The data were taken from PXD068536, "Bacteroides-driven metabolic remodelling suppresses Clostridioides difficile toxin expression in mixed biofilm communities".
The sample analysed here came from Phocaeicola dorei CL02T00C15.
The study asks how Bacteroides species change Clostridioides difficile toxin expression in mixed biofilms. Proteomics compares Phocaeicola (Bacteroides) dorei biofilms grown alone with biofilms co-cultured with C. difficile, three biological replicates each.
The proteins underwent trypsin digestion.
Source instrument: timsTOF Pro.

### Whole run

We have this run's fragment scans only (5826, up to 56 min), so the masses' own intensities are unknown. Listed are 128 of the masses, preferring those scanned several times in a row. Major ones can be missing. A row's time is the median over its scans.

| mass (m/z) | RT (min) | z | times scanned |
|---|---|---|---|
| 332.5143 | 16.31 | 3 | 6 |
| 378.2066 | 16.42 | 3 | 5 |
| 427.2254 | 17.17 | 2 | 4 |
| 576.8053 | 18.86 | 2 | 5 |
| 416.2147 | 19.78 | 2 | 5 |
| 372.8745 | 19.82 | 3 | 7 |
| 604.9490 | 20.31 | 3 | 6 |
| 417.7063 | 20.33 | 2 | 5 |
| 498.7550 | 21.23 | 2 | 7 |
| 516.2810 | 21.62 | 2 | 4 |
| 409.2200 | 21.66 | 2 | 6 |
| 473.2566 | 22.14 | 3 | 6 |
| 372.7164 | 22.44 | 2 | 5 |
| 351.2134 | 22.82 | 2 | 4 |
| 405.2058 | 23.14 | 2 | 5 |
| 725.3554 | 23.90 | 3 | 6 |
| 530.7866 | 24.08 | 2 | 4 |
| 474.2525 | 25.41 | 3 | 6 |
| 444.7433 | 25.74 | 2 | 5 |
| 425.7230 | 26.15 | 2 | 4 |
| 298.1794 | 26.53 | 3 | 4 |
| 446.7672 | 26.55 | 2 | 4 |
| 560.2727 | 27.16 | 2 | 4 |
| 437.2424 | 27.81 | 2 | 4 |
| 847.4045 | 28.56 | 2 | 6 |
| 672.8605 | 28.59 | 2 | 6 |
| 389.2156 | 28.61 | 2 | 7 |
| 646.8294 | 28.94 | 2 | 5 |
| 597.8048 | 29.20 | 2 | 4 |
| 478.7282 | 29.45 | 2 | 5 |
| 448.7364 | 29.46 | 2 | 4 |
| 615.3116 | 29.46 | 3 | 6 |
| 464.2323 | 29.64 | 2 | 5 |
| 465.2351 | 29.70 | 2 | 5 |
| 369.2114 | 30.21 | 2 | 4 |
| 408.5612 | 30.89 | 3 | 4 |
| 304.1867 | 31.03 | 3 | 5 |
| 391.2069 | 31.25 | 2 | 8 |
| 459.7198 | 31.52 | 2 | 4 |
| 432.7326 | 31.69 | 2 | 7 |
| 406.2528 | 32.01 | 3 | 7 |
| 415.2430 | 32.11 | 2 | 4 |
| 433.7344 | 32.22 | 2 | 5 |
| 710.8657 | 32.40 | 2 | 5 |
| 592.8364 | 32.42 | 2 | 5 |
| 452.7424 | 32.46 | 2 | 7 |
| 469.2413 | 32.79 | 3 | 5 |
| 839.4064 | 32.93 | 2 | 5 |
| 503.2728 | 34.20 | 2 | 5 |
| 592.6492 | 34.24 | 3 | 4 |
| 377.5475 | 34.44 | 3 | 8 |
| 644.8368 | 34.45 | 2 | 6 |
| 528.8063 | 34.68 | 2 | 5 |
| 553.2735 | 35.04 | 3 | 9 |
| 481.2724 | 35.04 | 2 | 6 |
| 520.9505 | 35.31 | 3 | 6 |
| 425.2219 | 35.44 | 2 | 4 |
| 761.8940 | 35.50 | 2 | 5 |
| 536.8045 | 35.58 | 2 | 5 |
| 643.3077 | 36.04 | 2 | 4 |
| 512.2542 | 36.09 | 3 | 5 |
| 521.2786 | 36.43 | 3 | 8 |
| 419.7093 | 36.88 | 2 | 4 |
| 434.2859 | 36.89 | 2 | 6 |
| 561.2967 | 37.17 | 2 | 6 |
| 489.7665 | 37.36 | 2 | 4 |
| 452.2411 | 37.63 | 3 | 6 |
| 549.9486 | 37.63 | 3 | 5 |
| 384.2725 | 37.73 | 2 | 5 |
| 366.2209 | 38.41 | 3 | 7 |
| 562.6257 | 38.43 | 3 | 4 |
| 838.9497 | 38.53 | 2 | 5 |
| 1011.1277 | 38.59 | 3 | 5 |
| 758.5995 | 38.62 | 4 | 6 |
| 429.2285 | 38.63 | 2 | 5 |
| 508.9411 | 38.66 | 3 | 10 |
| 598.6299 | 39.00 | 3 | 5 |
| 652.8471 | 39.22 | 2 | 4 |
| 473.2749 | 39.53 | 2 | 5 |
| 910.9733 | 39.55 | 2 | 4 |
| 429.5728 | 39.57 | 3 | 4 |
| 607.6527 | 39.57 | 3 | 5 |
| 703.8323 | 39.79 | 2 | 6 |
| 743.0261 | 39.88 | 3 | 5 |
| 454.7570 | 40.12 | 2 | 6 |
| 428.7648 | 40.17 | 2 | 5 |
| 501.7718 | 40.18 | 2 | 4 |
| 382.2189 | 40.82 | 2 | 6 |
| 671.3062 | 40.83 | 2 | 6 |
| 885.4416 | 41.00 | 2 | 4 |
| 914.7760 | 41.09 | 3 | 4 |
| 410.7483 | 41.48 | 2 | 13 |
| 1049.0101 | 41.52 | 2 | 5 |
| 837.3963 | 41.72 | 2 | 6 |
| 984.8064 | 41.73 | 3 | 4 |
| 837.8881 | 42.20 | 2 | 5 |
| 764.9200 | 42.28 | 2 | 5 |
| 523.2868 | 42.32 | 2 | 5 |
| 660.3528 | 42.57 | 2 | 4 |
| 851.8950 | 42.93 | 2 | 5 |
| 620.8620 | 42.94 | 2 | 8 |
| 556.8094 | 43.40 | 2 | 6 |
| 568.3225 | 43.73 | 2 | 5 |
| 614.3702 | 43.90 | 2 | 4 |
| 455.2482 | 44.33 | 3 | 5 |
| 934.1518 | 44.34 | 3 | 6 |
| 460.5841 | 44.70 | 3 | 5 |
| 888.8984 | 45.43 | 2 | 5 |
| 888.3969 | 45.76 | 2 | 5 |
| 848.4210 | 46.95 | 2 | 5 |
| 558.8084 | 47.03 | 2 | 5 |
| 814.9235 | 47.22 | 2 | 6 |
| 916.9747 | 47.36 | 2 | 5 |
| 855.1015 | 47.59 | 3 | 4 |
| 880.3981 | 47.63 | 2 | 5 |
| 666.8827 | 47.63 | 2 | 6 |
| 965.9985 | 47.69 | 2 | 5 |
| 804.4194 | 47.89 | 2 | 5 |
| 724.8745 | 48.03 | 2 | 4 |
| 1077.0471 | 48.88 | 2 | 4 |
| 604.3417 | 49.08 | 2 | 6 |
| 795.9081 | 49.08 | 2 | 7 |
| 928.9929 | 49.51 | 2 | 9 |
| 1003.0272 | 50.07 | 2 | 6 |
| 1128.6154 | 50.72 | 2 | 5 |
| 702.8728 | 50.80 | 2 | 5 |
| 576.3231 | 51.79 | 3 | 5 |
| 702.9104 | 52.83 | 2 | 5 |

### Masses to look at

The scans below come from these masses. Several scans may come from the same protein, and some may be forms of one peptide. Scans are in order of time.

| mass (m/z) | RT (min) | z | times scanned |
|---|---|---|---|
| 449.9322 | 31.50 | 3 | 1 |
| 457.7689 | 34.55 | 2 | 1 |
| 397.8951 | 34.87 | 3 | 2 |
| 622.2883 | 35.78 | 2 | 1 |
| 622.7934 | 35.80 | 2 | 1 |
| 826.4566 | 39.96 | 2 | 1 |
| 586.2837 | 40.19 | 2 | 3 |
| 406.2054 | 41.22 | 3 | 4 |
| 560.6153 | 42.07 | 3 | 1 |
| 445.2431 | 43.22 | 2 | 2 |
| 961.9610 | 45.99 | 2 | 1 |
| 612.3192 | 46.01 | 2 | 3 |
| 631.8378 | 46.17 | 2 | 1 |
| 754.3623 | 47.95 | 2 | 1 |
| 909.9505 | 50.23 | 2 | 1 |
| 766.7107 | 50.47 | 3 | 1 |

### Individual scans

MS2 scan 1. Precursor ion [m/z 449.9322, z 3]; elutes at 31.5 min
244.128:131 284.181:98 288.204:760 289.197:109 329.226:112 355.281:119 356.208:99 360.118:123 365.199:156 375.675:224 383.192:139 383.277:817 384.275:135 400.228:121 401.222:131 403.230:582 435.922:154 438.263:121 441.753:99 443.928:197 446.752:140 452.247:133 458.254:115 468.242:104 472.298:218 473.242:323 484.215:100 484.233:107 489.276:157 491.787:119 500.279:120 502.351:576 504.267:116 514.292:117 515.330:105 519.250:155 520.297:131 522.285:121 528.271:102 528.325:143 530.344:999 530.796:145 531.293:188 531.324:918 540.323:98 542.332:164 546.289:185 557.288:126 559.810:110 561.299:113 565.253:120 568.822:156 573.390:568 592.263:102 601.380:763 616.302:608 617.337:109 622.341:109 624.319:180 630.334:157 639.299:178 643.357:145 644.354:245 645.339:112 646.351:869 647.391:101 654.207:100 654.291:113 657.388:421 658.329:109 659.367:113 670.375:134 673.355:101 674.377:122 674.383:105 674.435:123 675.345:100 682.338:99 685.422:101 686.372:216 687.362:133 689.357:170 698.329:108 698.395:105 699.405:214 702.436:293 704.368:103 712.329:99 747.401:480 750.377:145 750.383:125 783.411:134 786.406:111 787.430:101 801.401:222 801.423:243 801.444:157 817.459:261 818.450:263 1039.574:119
Sequence: RIIFATDKDLR
How sure: 99%
Competing matches: n/a
From: Bifunctional metallophosphatase/5'-nucleotidase (QNN11_10980, A0AA95HYB3)
Interpreted peaks: y2 = 288.20, y3 = 403.23, y4 = 531.32, y5 = 646.35, y6 = 747.40, y7 = 818.45, b3 = 383.28, b4 = 530.34, b5 = 601.38, b6 = 702.44, b7 = 817.46, b9^2+ = 530.80, y4-NH3 = 514.29, y6-H2O^2+ = 365.20, y7-NH3 = 801.40, y9-NH3^2+ = 531.29, b7-H2O^2+ = 400.23, b9-NH3^2+ = 522.29, a3 = 355.28, a4 = 502.35, a5 = 573.39, a6 = 674.44, precursor-H2O^3+ = 443.93, internal-DK = 244.13

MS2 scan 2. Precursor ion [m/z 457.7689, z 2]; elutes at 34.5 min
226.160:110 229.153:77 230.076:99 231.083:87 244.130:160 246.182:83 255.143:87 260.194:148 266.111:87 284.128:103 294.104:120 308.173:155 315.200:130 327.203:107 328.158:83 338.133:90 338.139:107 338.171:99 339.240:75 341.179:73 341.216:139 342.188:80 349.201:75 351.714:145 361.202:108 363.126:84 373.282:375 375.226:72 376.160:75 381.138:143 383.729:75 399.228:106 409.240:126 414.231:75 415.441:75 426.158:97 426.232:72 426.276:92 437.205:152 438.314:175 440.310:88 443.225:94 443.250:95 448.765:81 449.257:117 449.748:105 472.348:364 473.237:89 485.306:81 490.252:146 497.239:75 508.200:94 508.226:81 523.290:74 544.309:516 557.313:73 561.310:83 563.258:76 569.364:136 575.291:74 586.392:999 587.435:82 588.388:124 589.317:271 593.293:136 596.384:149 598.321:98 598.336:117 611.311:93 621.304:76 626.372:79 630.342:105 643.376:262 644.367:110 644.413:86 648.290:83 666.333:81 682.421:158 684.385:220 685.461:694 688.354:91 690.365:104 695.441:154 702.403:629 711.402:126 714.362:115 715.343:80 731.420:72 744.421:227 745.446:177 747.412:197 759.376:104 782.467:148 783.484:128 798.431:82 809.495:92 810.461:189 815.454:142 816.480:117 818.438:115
Sequence: DNVNVLIK
How sure: 99%
Competing matches: n/a
From: Family 10 glycosylhydrolase (FSA04_04055, A0A5C6LCR2)
Interpreted peaks: y2 = 260.19, y3 = 373.28, y4 = 472.35, y5 = 586.39, y6 = 685.46, b2 = 230.08, y5-NH3 = 569.36, y7-NH3 = 782.47, b4-NH3 = 426.16, precursor-H2O^2+ = 448.77, precursor-NH3^2+ = 449.26, internal-NVL = 327.20, internal-NVN = 328.16

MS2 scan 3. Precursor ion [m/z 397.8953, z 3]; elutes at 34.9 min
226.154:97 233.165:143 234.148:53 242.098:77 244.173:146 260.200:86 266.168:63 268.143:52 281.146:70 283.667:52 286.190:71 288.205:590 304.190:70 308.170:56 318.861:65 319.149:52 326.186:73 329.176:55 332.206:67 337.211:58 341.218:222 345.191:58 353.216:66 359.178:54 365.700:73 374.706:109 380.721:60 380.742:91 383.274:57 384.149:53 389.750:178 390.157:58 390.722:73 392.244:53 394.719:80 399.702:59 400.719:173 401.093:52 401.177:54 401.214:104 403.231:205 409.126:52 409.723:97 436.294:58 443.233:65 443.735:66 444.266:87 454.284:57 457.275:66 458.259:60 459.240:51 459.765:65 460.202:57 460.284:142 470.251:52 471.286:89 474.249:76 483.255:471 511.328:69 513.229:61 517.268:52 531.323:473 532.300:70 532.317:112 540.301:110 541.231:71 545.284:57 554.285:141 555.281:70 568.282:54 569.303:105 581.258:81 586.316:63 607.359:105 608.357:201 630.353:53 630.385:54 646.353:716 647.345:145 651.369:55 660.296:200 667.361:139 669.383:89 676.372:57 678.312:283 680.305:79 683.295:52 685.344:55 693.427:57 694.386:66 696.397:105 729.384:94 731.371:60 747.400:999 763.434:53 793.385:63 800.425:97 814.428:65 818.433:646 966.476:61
Against scan 1, this peptide measures about 156.11 Da lighter. Recurring here: scan 1's y2, y3, y4, y5, y6 and y7.
Sequence: IIFATDKDLR
How sure: 99%
Competing matches: n/a
From: Bifunctional metallophosphatase/5'-nucleotidase (QNN11_10980, A0AA95HYB3)
Interpreted peaks: y2 = 288.21, y3 = 403.23, y4 = 531.32, y4^2+ = 266.17, y5 = 646.35, y6 = 747.40, y7 = 818.43, y7^2+ = 409.72, y8^2+ = 483.26, y6-H2O = 729.38, y7-H2O = 800.43, y7-H2O^2+ = 400.72, y7-NH3^2+ = 401.21, y8-H2O^2+ = 474.25, b8-H2O^2+ = 443.74, internal-TDKD = 460.20

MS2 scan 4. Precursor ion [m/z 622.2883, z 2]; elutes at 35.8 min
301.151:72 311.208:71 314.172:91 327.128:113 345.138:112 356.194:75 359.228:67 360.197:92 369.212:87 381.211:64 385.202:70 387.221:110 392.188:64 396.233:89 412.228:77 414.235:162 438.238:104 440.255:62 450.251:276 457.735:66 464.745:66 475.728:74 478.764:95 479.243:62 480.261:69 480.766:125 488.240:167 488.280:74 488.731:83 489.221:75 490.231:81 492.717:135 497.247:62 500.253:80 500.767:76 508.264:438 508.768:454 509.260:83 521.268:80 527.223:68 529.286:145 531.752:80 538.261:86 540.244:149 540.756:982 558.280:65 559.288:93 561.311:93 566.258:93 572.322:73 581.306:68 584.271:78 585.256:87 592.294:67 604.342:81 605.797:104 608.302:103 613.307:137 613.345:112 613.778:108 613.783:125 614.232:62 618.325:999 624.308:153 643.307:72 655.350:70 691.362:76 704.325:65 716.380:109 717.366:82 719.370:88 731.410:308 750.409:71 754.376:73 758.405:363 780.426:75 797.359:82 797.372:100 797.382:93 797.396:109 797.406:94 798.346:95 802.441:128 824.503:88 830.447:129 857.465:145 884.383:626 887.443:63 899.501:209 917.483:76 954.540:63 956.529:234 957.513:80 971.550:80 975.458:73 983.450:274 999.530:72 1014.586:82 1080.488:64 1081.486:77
Sequence: YPVSQEFMDK
How sure: 99%
Competing matches: n/a
From: Bifunctional metallophosphatase/5'-nucleotidase (QNN11_10980, A0AA95HYB3)
Interpreted peaks: y4 = 540.24, y6 = 797.36, y7 = 884.38, y8 = 983.45, y9 = 1080.49, y9^2+ = 540.76, b3 = 360.20, b6 = 704.33, y9-H2O^2+ = 531.75, precursor-NH3^2+ = 613.78, y9 iso1 = 1081.49

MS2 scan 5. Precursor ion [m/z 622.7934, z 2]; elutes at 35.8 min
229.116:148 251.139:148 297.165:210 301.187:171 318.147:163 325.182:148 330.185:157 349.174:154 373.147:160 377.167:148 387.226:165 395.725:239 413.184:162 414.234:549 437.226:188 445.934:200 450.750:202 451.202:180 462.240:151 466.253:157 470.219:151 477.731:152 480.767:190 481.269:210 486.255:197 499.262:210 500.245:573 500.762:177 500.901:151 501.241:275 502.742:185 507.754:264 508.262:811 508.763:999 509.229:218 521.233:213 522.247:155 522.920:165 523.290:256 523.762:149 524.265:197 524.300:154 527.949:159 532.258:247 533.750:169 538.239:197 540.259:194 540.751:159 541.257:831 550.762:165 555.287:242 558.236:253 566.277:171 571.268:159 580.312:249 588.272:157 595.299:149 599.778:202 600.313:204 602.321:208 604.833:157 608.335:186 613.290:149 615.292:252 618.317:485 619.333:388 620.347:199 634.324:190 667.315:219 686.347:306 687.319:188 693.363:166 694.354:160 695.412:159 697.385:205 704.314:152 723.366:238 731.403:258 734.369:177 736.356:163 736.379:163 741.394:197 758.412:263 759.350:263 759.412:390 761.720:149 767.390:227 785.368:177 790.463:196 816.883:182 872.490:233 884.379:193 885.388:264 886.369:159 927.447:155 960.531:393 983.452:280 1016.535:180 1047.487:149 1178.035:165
Sequence: YPVSQEFMDK selected as M+1
How sure: 30%
Competing matches: n/a
From: Bifunctional metallophosphatase/5'-nucleotidase (QNN11_10980, A0AA95HYB3), if the peptide is right
Interpreted peaks: y4 = 540.26, y7 = 884.38, y8 = 983.45, y9^2+ = 540.75, b6 = 704.31, y4-H2O = 522.25, precursor-H2O^2+ = 613.29, y9^2+ iso1 = 541.26, y7 iso1 = 885.39

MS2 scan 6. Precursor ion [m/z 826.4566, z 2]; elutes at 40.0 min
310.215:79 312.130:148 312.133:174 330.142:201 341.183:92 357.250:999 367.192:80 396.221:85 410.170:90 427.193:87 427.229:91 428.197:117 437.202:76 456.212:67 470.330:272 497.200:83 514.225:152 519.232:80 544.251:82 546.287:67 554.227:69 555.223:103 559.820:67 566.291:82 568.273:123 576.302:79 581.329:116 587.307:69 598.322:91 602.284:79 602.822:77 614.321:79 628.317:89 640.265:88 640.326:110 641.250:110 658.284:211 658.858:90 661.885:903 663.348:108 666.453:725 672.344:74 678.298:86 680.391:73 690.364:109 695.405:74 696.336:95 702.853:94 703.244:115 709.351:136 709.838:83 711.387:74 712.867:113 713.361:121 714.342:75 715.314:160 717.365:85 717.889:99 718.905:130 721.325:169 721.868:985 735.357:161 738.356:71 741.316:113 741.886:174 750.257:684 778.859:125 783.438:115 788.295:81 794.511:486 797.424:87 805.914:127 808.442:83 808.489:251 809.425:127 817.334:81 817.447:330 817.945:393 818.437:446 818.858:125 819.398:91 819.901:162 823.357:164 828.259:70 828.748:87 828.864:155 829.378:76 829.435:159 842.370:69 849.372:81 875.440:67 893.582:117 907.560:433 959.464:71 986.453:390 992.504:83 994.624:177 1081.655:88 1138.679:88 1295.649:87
Sequence: AGSNPSGSTVQPVLPLK
How sure: 99%
Competing matches: n/a
From: Periplasmic beta-glucosidase (bglX, A0AB35C751)
Interpreted peaks: y3 = 357.25, y4 = 470.33, y6 = 666.45, y7 = 794.51, y8 = 893.58, y9 = 994.62, y10 = 1081.66, y11 = 1138.68, y13^2+ = 661.89, y14^2+ = 718.91, b4 = 330.14, b5 = 427.19, b6 = 514.23, b8 = 658.28, b11 = 986.45, b14 = 1295.65, b4-H2O = 312.13, b5-NH3 = 410.17, b6-NH3 = 497.20, b7-NH3 = 554.23, b8-H2O = 640.27, b8-NH3 = 641.25, b9-H2O = 741.32, precursor-H2O^2+ = 817.45, precursor-NH3^2+ = 817.95

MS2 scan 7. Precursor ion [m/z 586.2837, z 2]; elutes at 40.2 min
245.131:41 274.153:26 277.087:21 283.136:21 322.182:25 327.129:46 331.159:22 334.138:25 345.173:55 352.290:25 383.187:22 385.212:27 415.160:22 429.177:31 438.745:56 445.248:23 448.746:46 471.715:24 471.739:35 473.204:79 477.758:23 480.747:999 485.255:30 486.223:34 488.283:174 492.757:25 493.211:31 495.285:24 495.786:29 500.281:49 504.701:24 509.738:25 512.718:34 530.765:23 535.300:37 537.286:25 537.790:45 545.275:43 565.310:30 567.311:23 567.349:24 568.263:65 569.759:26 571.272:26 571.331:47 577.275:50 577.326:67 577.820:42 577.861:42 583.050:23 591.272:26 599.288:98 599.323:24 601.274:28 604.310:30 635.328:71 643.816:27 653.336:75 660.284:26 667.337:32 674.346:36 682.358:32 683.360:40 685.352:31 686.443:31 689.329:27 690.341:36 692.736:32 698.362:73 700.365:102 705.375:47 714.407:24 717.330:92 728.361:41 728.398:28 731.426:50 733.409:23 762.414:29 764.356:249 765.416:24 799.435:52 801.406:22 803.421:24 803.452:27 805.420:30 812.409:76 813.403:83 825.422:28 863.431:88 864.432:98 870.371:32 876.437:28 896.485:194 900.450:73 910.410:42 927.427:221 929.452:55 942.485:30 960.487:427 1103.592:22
Sequence: LMDNVNYFR
How sure: 90%
Competing matches: n/a
From: a variant or close relative of 2-amino-3-ketobutyrate coenzyme A ligase (kbl, A0A4R4GBE8)
Interpreted peaks: y2 = 322.18, y3 = 485.26, y4 = 599.29, y5 = 698.36, y6 = 812.41, y7 = 927.43, b2 = 245.13, y7-NH3 = 910.41, precursor-H2O^2+ = 577.28

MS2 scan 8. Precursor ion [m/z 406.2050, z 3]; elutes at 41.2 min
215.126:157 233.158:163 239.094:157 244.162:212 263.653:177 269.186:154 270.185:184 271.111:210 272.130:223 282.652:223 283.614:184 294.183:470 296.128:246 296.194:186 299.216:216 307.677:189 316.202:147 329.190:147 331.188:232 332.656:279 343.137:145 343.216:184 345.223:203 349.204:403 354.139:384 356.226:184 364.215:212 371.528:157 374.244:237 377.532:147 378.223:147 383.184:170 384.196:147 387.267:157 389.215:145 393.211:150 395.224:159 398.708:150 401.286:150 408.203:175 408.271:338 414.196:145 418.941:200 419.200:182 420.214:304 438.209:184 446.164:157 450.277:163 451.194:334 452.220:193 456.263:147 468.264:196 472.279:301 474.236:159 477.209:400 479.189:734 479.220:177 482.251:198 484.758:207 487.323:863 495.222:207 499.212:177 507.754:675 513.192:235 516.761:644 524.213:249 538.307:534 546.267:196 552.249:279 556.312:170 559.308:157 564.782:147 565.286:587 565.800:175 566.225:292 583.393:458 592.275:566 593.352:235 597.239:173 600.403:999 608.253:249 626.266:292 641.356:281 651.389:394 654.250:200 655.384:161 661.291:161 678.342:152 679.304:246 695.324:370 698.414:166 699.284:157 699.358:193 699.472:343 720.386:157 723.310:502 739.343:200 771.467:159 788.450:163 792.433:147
Sequence: SPEDHLMLFK
How sure: 99%
Competing matches: n/a
From: Bifunctional metallophosphatase/5'-nucleotidase (QNN11_10980, A0AA95HYB3)
Interpreted peaks: y2 = 294.18, y4 = 538.31, y5 = 651.39, y6 = 788.45, y8^2+ = 516.76, y9^2+ = 565.29, b5 = 566.23, b5^2+ = 283.61, b6 = 679.30, y8-H2O^2+ = 507.75, b3-H2O = 296.13, b6-H2O = 661.29

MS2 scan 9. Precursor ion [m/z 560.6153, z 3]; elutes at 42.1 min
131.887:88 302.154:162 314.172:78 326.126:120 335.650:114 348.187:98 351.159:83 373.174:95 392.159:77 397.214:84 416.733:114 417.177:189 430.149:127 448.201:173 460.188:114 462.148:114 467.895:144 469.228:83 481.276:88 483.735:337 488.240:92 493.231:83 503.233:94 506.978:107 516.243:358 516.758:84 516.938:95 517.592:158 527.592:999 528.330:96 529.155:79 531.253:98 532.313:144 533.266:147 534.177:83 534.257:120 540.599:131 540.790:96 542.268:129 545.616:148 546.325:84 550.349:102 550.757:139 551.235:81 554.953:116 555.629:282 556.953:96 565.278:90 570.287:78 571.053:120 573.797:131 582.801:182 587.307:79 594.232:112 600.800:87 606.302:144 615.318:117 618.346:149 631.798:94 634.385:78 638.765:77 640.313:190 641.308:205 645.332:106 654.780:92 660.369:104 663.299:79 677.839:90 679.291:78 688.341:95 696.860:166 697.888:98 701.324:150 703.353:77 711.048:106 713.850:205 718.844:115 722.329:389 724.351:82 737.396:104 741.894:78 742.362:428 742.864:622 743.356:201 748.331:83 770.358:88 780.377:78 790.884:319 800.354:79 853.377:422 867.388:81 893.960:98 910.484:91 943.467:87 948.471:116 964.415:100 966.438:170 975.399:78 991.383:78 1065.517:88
Sequence: VPGFDVVLMGHDHTR
How sure: 99%
Competing matches: n/a
From: Bifunctional metallophosphatase/5'-nucleotidase (QNN11_10980, A0AA95HYB3)
Interpreted peaks: y6 = 722.33, y7 = 853.38, y8^2+ = 483.74, y9 = 1065.52, y9^2+ = 533.27, y10^2+ = 582.80, y11^2+ = 640.31, y12^2+ = 713.85, y13^2+ = 742.36, y14^2+ = 790.88, y14^3+ = 527.59, b5 = 516.24, b6 = 615.32, y10-H2O^2+ = 573.80, y11-NH3^2+ = 631.80, internal-LMG = 302.15, internal-DVV = 314.17, internal-MGH = 326.13, internal-PGFD = 417.18, y13^2+ iso1 = 742.86

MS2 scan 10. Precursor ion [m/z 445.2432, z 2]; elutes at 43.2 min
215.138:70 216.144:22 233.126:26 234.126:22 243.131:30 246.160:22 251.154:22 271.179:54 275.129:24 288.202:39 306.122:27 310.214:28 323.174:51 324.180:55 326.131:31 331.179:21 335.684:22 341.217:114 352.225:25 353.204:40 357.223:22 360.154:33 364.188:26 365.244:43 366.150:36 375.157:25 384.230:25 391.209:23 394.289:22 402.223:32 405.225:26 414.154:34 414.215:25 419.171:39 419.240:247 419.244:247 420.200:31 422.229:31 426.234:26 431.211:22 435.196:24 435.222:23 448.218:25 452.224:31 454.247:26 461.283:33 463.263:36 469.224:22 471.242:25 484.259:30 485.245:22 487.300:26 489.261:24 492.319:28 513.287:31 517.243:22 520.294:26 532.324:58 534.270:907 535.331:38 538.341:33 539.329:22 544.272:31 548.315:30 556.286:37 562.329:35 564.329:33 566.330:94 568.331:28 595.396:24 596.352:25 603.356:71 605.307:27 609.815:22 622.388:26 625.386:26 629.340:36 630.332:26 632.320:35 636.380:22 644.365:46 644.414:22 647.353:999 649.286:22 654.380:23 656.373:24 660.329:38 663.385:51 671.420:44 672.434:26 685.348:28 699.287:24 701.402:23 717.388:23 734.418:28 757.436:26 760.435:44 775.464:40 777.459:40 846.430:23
Sequence: EIIDMLR
How sure: 99%
Competing matches: n/a
From: 2-amino-3-ketobutyrate coenzyme A ligase (kbl, A0A4R4GBE8)
Interpreted peaks: y2 = 288.20, y3 = 419.24, y4 = 534.27, y5 = 647.35, y5^2+ = 324.18, y6 = 760.44, b2 = 243.13, b4 = 471.24, y2-NH3 = 271.18, y3-NH3 = 402.22, y4-NH3 = 517.24, y5-H2O = 629.34, y5-NH3 = 630.33, a2 = 215.14

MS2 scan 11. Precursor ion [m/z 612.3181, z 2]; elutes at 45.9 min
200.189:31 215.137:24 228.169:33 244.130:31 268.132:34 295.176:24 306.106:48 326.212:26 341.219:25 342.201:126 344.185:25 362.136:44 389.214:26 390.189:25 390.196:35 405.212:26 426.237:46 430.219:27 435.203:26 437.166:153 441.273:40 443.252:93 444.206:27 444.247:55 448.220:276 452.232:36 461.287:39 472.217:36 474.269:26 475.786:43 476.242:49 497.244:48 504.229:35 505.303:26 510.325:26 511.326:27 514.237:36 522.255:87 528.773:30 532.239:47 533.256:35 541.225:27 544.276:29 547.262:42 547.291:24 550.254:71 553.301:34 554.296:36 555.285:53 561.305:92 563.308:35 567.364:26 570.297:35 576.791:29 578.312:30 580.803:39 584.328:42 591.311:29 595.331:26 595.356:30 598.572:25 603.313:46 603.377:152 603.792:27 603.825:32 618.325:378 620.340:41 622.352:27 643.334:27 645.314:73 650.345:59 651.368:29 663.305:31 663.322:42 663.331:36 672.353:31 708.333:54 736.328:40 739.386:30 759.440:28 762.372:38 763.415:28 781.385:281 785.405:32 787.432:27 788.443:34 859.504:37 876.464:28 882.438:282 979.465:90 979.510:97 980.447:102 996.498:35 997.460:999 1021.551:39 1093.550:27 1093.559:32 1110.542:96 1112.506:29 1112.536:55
Sequence: no peptide assigned

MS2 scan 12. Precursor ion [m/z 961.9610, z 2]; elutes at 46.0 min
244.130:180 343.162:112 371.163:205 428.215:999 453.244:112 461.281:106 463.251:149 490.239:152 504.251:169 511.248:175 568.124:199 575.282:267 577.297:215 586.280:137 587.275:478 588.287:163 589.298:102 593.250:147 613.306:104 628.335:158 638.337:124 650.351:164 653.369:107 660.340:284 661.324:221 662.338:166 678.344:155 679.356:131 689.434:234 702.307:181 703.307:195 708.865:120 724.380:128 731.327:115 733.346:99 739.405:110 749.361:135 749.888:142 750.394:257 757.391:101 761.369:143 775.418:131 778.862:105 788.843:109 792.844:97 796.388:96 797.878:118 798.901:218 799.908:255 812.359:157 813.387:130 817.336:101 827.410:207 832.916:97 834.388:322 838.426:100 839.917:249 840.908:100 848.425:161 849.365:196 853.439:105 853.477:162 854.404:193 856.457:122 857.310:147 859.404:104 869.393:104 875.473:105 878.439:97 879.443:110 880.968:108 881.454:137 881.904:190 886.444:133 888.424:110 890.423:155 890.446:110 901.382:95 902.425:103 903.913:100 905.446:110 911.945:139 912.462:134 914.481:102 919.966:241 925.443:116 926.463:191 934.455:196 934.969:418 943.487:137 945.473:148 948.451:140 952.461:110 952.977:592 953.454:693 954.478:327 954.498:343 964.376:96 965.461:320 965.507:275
Sequence: VSLYNTPAEVFDPDNNK
How sure: 99%
Competing matches: n/a
From: RagB/SusD family nutrient uptake outer membrane protein (F2Z07_12750, A0A6L3IQR3)
Interpreted peaks: y5 = 587.28, y6 = 702.31, y7 = 849.37, y8 = 948.45, y14^2+ = 812.36, b4 = 463.25, b5 = 577.30, b6 = 678.34, y2-NH3 = 244.13, y16-NH3^2+ = 903.91, b6-H2O = 660.34, b6-NH3 = 661.32, b7-H2O = 757.39, a6 = 650.35, precursor-NH3^2+ = 953.45

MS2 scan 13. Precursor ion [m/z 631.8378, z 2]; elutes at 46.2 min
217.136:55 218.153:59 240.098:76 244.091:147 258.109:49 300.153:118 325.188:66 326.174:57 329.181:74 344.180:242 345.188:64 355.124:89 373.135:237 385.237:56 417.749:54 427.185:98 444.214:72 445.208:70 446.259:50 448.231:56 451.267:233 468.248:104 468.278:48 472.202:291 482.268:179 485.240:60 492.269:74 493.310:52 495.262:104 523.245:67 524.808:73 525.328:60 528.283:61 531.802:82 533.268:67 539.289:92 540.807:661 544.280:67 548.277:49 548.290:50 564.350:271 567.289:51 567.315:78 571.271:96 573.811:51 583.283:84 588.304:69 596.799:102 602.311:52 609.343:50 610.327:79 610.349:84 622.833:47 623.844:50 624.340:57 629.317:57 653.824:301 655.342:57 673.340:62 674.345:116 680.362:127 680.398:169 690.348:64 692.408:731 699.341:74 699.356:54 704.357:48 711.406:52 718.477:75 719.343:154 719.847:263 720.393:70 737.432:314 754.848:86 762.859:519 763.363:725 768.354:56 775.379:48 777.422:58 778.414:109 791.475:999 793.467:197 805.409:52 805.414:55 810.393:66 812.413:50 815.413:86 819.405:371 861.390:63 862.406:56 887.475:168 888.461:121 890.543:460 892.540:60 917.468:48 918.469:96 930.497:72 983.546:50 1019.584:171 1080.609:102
Sequence: DGAEVVQLYIR
How sure: 99%
Competing matches: n/a
From: Periplasmic beta-glucosidase (bglX, A0AB35C751)
Interpreted peaks: y3 = 451.27, y4 = 564.35, y5 = 692.41, y6 = 791.48, y7 = 890.54, y8 = 1019.58, b3 = 244.09, b4 = 373.14, b5 = 472.20, b6 = 571.27, b8 = 812.41, b4-H2O = 355.12, precursor-H2O^2+ = 622.83, internal-GAE-H2O = 240.10, internal-GAE = 258.11, internal-AEV = 300.15

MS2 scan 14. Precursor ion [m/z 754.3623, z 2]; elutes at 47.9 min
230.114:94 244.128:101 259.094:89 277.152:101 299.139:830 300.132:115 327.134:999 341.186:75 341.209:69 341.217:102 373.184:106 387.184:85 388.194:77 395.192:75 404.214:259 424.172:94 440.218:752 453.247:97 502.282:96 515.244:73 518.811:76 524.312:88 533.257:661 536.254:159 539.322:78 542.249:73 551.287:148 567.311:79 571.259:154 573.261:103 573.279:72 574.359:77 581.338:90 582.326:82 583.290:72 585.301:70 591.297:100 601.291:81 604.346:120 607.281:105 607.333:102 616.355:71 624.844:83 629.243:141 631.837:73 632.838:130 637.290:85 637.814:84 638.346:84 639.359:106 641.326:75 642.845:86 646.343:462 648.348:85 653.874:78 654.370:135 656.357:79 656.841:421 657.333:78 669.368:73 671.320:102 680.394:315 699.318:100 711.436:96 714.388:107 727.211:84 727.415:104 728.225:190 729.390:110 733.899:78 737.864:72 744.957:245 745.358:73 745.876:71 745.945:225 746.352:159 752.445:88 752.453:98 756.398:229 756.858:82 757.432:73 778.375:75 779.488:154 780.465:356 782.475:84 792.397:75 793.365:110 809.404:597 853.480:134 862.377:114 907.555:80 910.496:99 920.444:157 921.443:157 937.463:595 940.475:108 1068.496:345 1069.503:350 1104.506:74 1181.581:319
Sequence: YYLMQYIEQEK
How sure: 99%
Competing matches: n/a
From: Bifunctional metallophosphatase/5'-nucleotidase (QNN11_10980, A0AA95HYB3)
Interpreted peaks: y3 = 404.21, y4 = 533.26, y5 = 646.34, y6 = 809.40, y7 = 937.46, y8 = 1068.50, y9 = 1181.58, y9^2+ = 591.30, b2 = 327.13, b3 = 440.22, b4 = 571.26, b5 = 699.32, b6 = 862.38, b8 = 1104.51, y3-NH3 = 387.18, y4-H2O = 515.24, y7-NH3 = 920.44, a2 = 299.14, a5 = 671.32, precursor-H2O^2+ = 745.36, internal-YL = 277.15, internal-YLMQ = 536.25, y7-NH3 iso1 = 921.44, y8 iso1 = 1069.50

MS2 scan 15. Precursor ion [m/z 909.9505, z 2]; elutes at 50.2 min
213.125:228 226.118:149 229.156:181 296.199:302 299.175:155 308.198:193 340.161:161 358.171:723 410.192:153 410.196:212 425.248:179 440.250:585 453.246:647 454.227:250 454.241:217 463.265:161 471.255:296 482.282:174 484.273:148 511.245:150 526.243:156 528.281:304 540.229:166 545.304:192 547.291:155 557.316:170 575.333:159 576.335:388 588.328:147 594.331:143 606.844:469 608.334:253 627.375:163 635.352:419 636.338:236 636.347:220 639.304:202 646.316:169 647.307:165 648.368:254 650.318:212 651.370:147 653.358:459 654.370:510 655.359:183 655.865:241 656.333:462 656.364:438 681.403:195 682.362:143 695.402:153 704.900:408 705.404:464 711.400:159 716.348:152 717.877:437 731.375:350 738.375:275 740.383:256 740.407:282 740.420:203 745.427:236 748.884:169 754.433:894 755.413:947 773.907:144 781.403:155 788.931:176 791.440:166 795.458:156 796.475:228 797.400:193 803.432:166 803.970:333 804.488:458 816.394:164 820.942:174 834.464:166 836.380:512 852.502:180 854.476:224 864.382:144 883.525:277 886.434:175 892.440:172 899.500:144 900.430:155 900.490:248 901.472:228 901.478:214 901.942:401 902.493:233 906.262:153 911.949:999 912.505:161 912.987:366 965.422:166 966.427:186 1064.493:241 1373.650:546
Sequence: SGNVLGQVVEDASMDVAK
How sure: 90%
Competing matches: n/a
From: Bifunctional metallophosphatase/5'-nucleotidase (QNN11_10980, A0AA95HYB3)
Interpreted peaks: y6 = 650.32, y8 = 836.38, y9 = 965.42, y10 = 1064.49, y12^2+ = 646.32, y14^2+ = 731.38, b4 = 358.17, b5 = 471.26, b6 = 528.28, b7 = 656.33, b8 = 755.41, b9 = 854.48, b4-H2O = 340.16, b5-H2O = 453.25, b5-NH3 = 454.23, b6-NH3 = 511.25, b7-NH3 = 639.30, b8-NH3 = 738.38, y9 iso1 = 966.43

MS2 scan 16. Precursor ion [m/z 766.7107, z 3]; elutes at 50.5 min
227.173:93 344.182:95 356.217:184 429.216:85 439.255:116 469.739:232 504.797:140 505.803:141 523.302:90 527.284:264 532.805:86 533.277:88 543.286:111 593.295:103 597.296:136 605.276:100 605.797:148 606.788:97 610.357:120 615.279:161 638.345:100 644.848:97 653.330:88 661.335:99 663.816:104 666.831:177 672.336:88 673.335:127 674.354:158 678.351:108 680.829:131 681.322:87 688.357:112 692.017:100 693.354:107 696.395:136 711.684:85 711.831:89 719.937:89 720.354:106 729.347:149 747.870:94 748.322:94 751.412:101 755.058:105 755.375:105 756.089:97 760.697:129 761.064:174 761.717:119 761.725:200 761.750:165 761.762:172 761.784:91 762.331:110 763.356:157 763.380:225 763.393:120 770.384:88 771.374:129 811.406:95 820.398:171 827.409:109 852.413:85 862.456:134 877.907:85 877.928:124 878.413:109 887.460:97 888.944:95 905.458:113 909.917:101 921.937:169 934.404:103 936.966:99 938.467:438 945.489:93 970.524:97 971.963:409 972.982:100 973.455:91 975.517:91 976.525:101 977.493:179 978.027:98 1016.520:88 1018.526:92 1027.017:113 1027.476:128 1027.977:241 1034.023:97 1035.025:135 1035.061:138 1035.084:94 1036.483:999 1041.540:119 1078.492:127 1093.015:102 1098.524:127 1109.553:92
Sequence: IIETSDVHGNFFPYNFIER
How sure: 90%
Competing matches: n/a
From: Bifunctional metallophosphatase/5'-nucleotidase (QNN11_10980, A0AA95HYB3)
Interpreted peaks: y5 = 678.35, y7 = 938.47, y7^2+ = 469.74, y13^2+ = 820.40, y14^2+ = 877.93, y16^2+ = 971.96, y17^2+ = 1036.48, y18^2+ = 1093.02, b2 = 227.17, b3 = 356.22, b12^2+ = 680.83, b13^2+ = 729.35, y5-NH3 = 661.34, y13-H2O^2+ = 811.41, y17-H2O^2+ = 1027.48, y17-NH3^2+ = 1027.98, b4-H2O = 439.26, b13-H2O^2+ = 720.35, precursor-H2O^3+ = 760.70, internal-IET = 344.18

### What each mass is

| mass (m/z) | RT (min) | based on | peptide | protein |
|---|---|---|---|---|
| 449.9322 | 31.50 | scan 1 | RIIFATDKDLR | Bifunctional metallophosphatase/5'-nucleotidase (A0AA95HYB3) |
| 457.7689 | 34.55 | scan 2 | DNVNVLIK | Family 10 glycosylhydrolase (A0A5C6LCR2) |
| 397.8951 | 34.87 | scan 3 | IIFATDKDLR | Bifunctional metallophosphatase/5'-nucleotidase (A0AA95HYB3) |
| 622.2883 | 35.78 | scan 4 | YPVSQEFMDK | Bifunctional metallophosphatase/5'-nucleotidase (A0AA95HYB3) |
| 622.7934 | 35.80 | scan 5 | YPVSQEFMDK selected as M+1 (only a guess) | Bifunctional metallophosphatase/5'-nucleotidase (A0AA95HYB3), if the peptide is right |
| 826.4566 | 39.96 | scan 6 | AGSNPSGSTVQPVLPLK | bglX |
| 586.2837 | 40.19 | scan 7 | LMDNVNYFR | a variant or close relative of kbl |
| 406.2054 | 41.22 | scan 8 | SPEDHLMLFK | Bifunctional metallophosphatase/5'-nucleotidase (A0AA95HYB3) |
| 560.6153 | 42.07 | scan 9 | VPGFDVVLMGHDHTR | Bifunctional metallophosphatase/5'-nucleotidase (A0AA95HYB3) |
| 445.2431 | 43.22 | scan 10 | EIIDMLR | kbl |
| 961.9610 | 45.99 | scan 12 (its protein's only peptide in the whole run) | VSLYNTPAEVFDPDNNK | RagB/SusD family nutrient uptake outer membrane protein (A0A6L3IQR3) (rests on one peptide) |
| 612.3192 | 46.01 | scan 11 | unlabelled | - |
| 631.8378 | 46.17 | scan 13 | DGAEVVQLYIR | bglX |
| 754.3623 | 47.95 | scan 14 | YYLMQYIEQEK | Bifunctional metallophosphatase/5'-nucleotidase (A0AA95HYB3) |
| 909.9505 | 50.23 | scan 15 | SGNVLGQVVEDASMDVAK | Bifunctional metallophosphatase/5'-nucleotidase (A0AA95HYB3) |
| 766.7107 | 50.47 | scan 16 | IIETSDVHGNFFPYNFIER | Bifunctional metallophosphatase/5'-nucleotidase (A0AA95HYB3) |

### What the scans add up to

- Scans 1, 3, 4, 8, 9, 14, 15 and 16: 8 peptides of Bifunctional metallophosphatase/5'-nucleotidase (QNN11_10980, A0AA95HYB3). These scans cover residues 31-49, 224-241, 243-257, 311-320, 430-439 and 524-545 of its 580 residues. Scan 5 may belong here too.
- Scans 6 and 13: 2 peptides of Periplasmic beta-glucosidase (bglX, A0AB35C751). These scans cover residues 404-420 and 695-705 of its 778 residues.
- Scans 7 and 10: 2 peptides of 2-amino-3-ketobutyrate coenzyme A ligase (kbl, A0A4R4GBE8) or of its close relatives.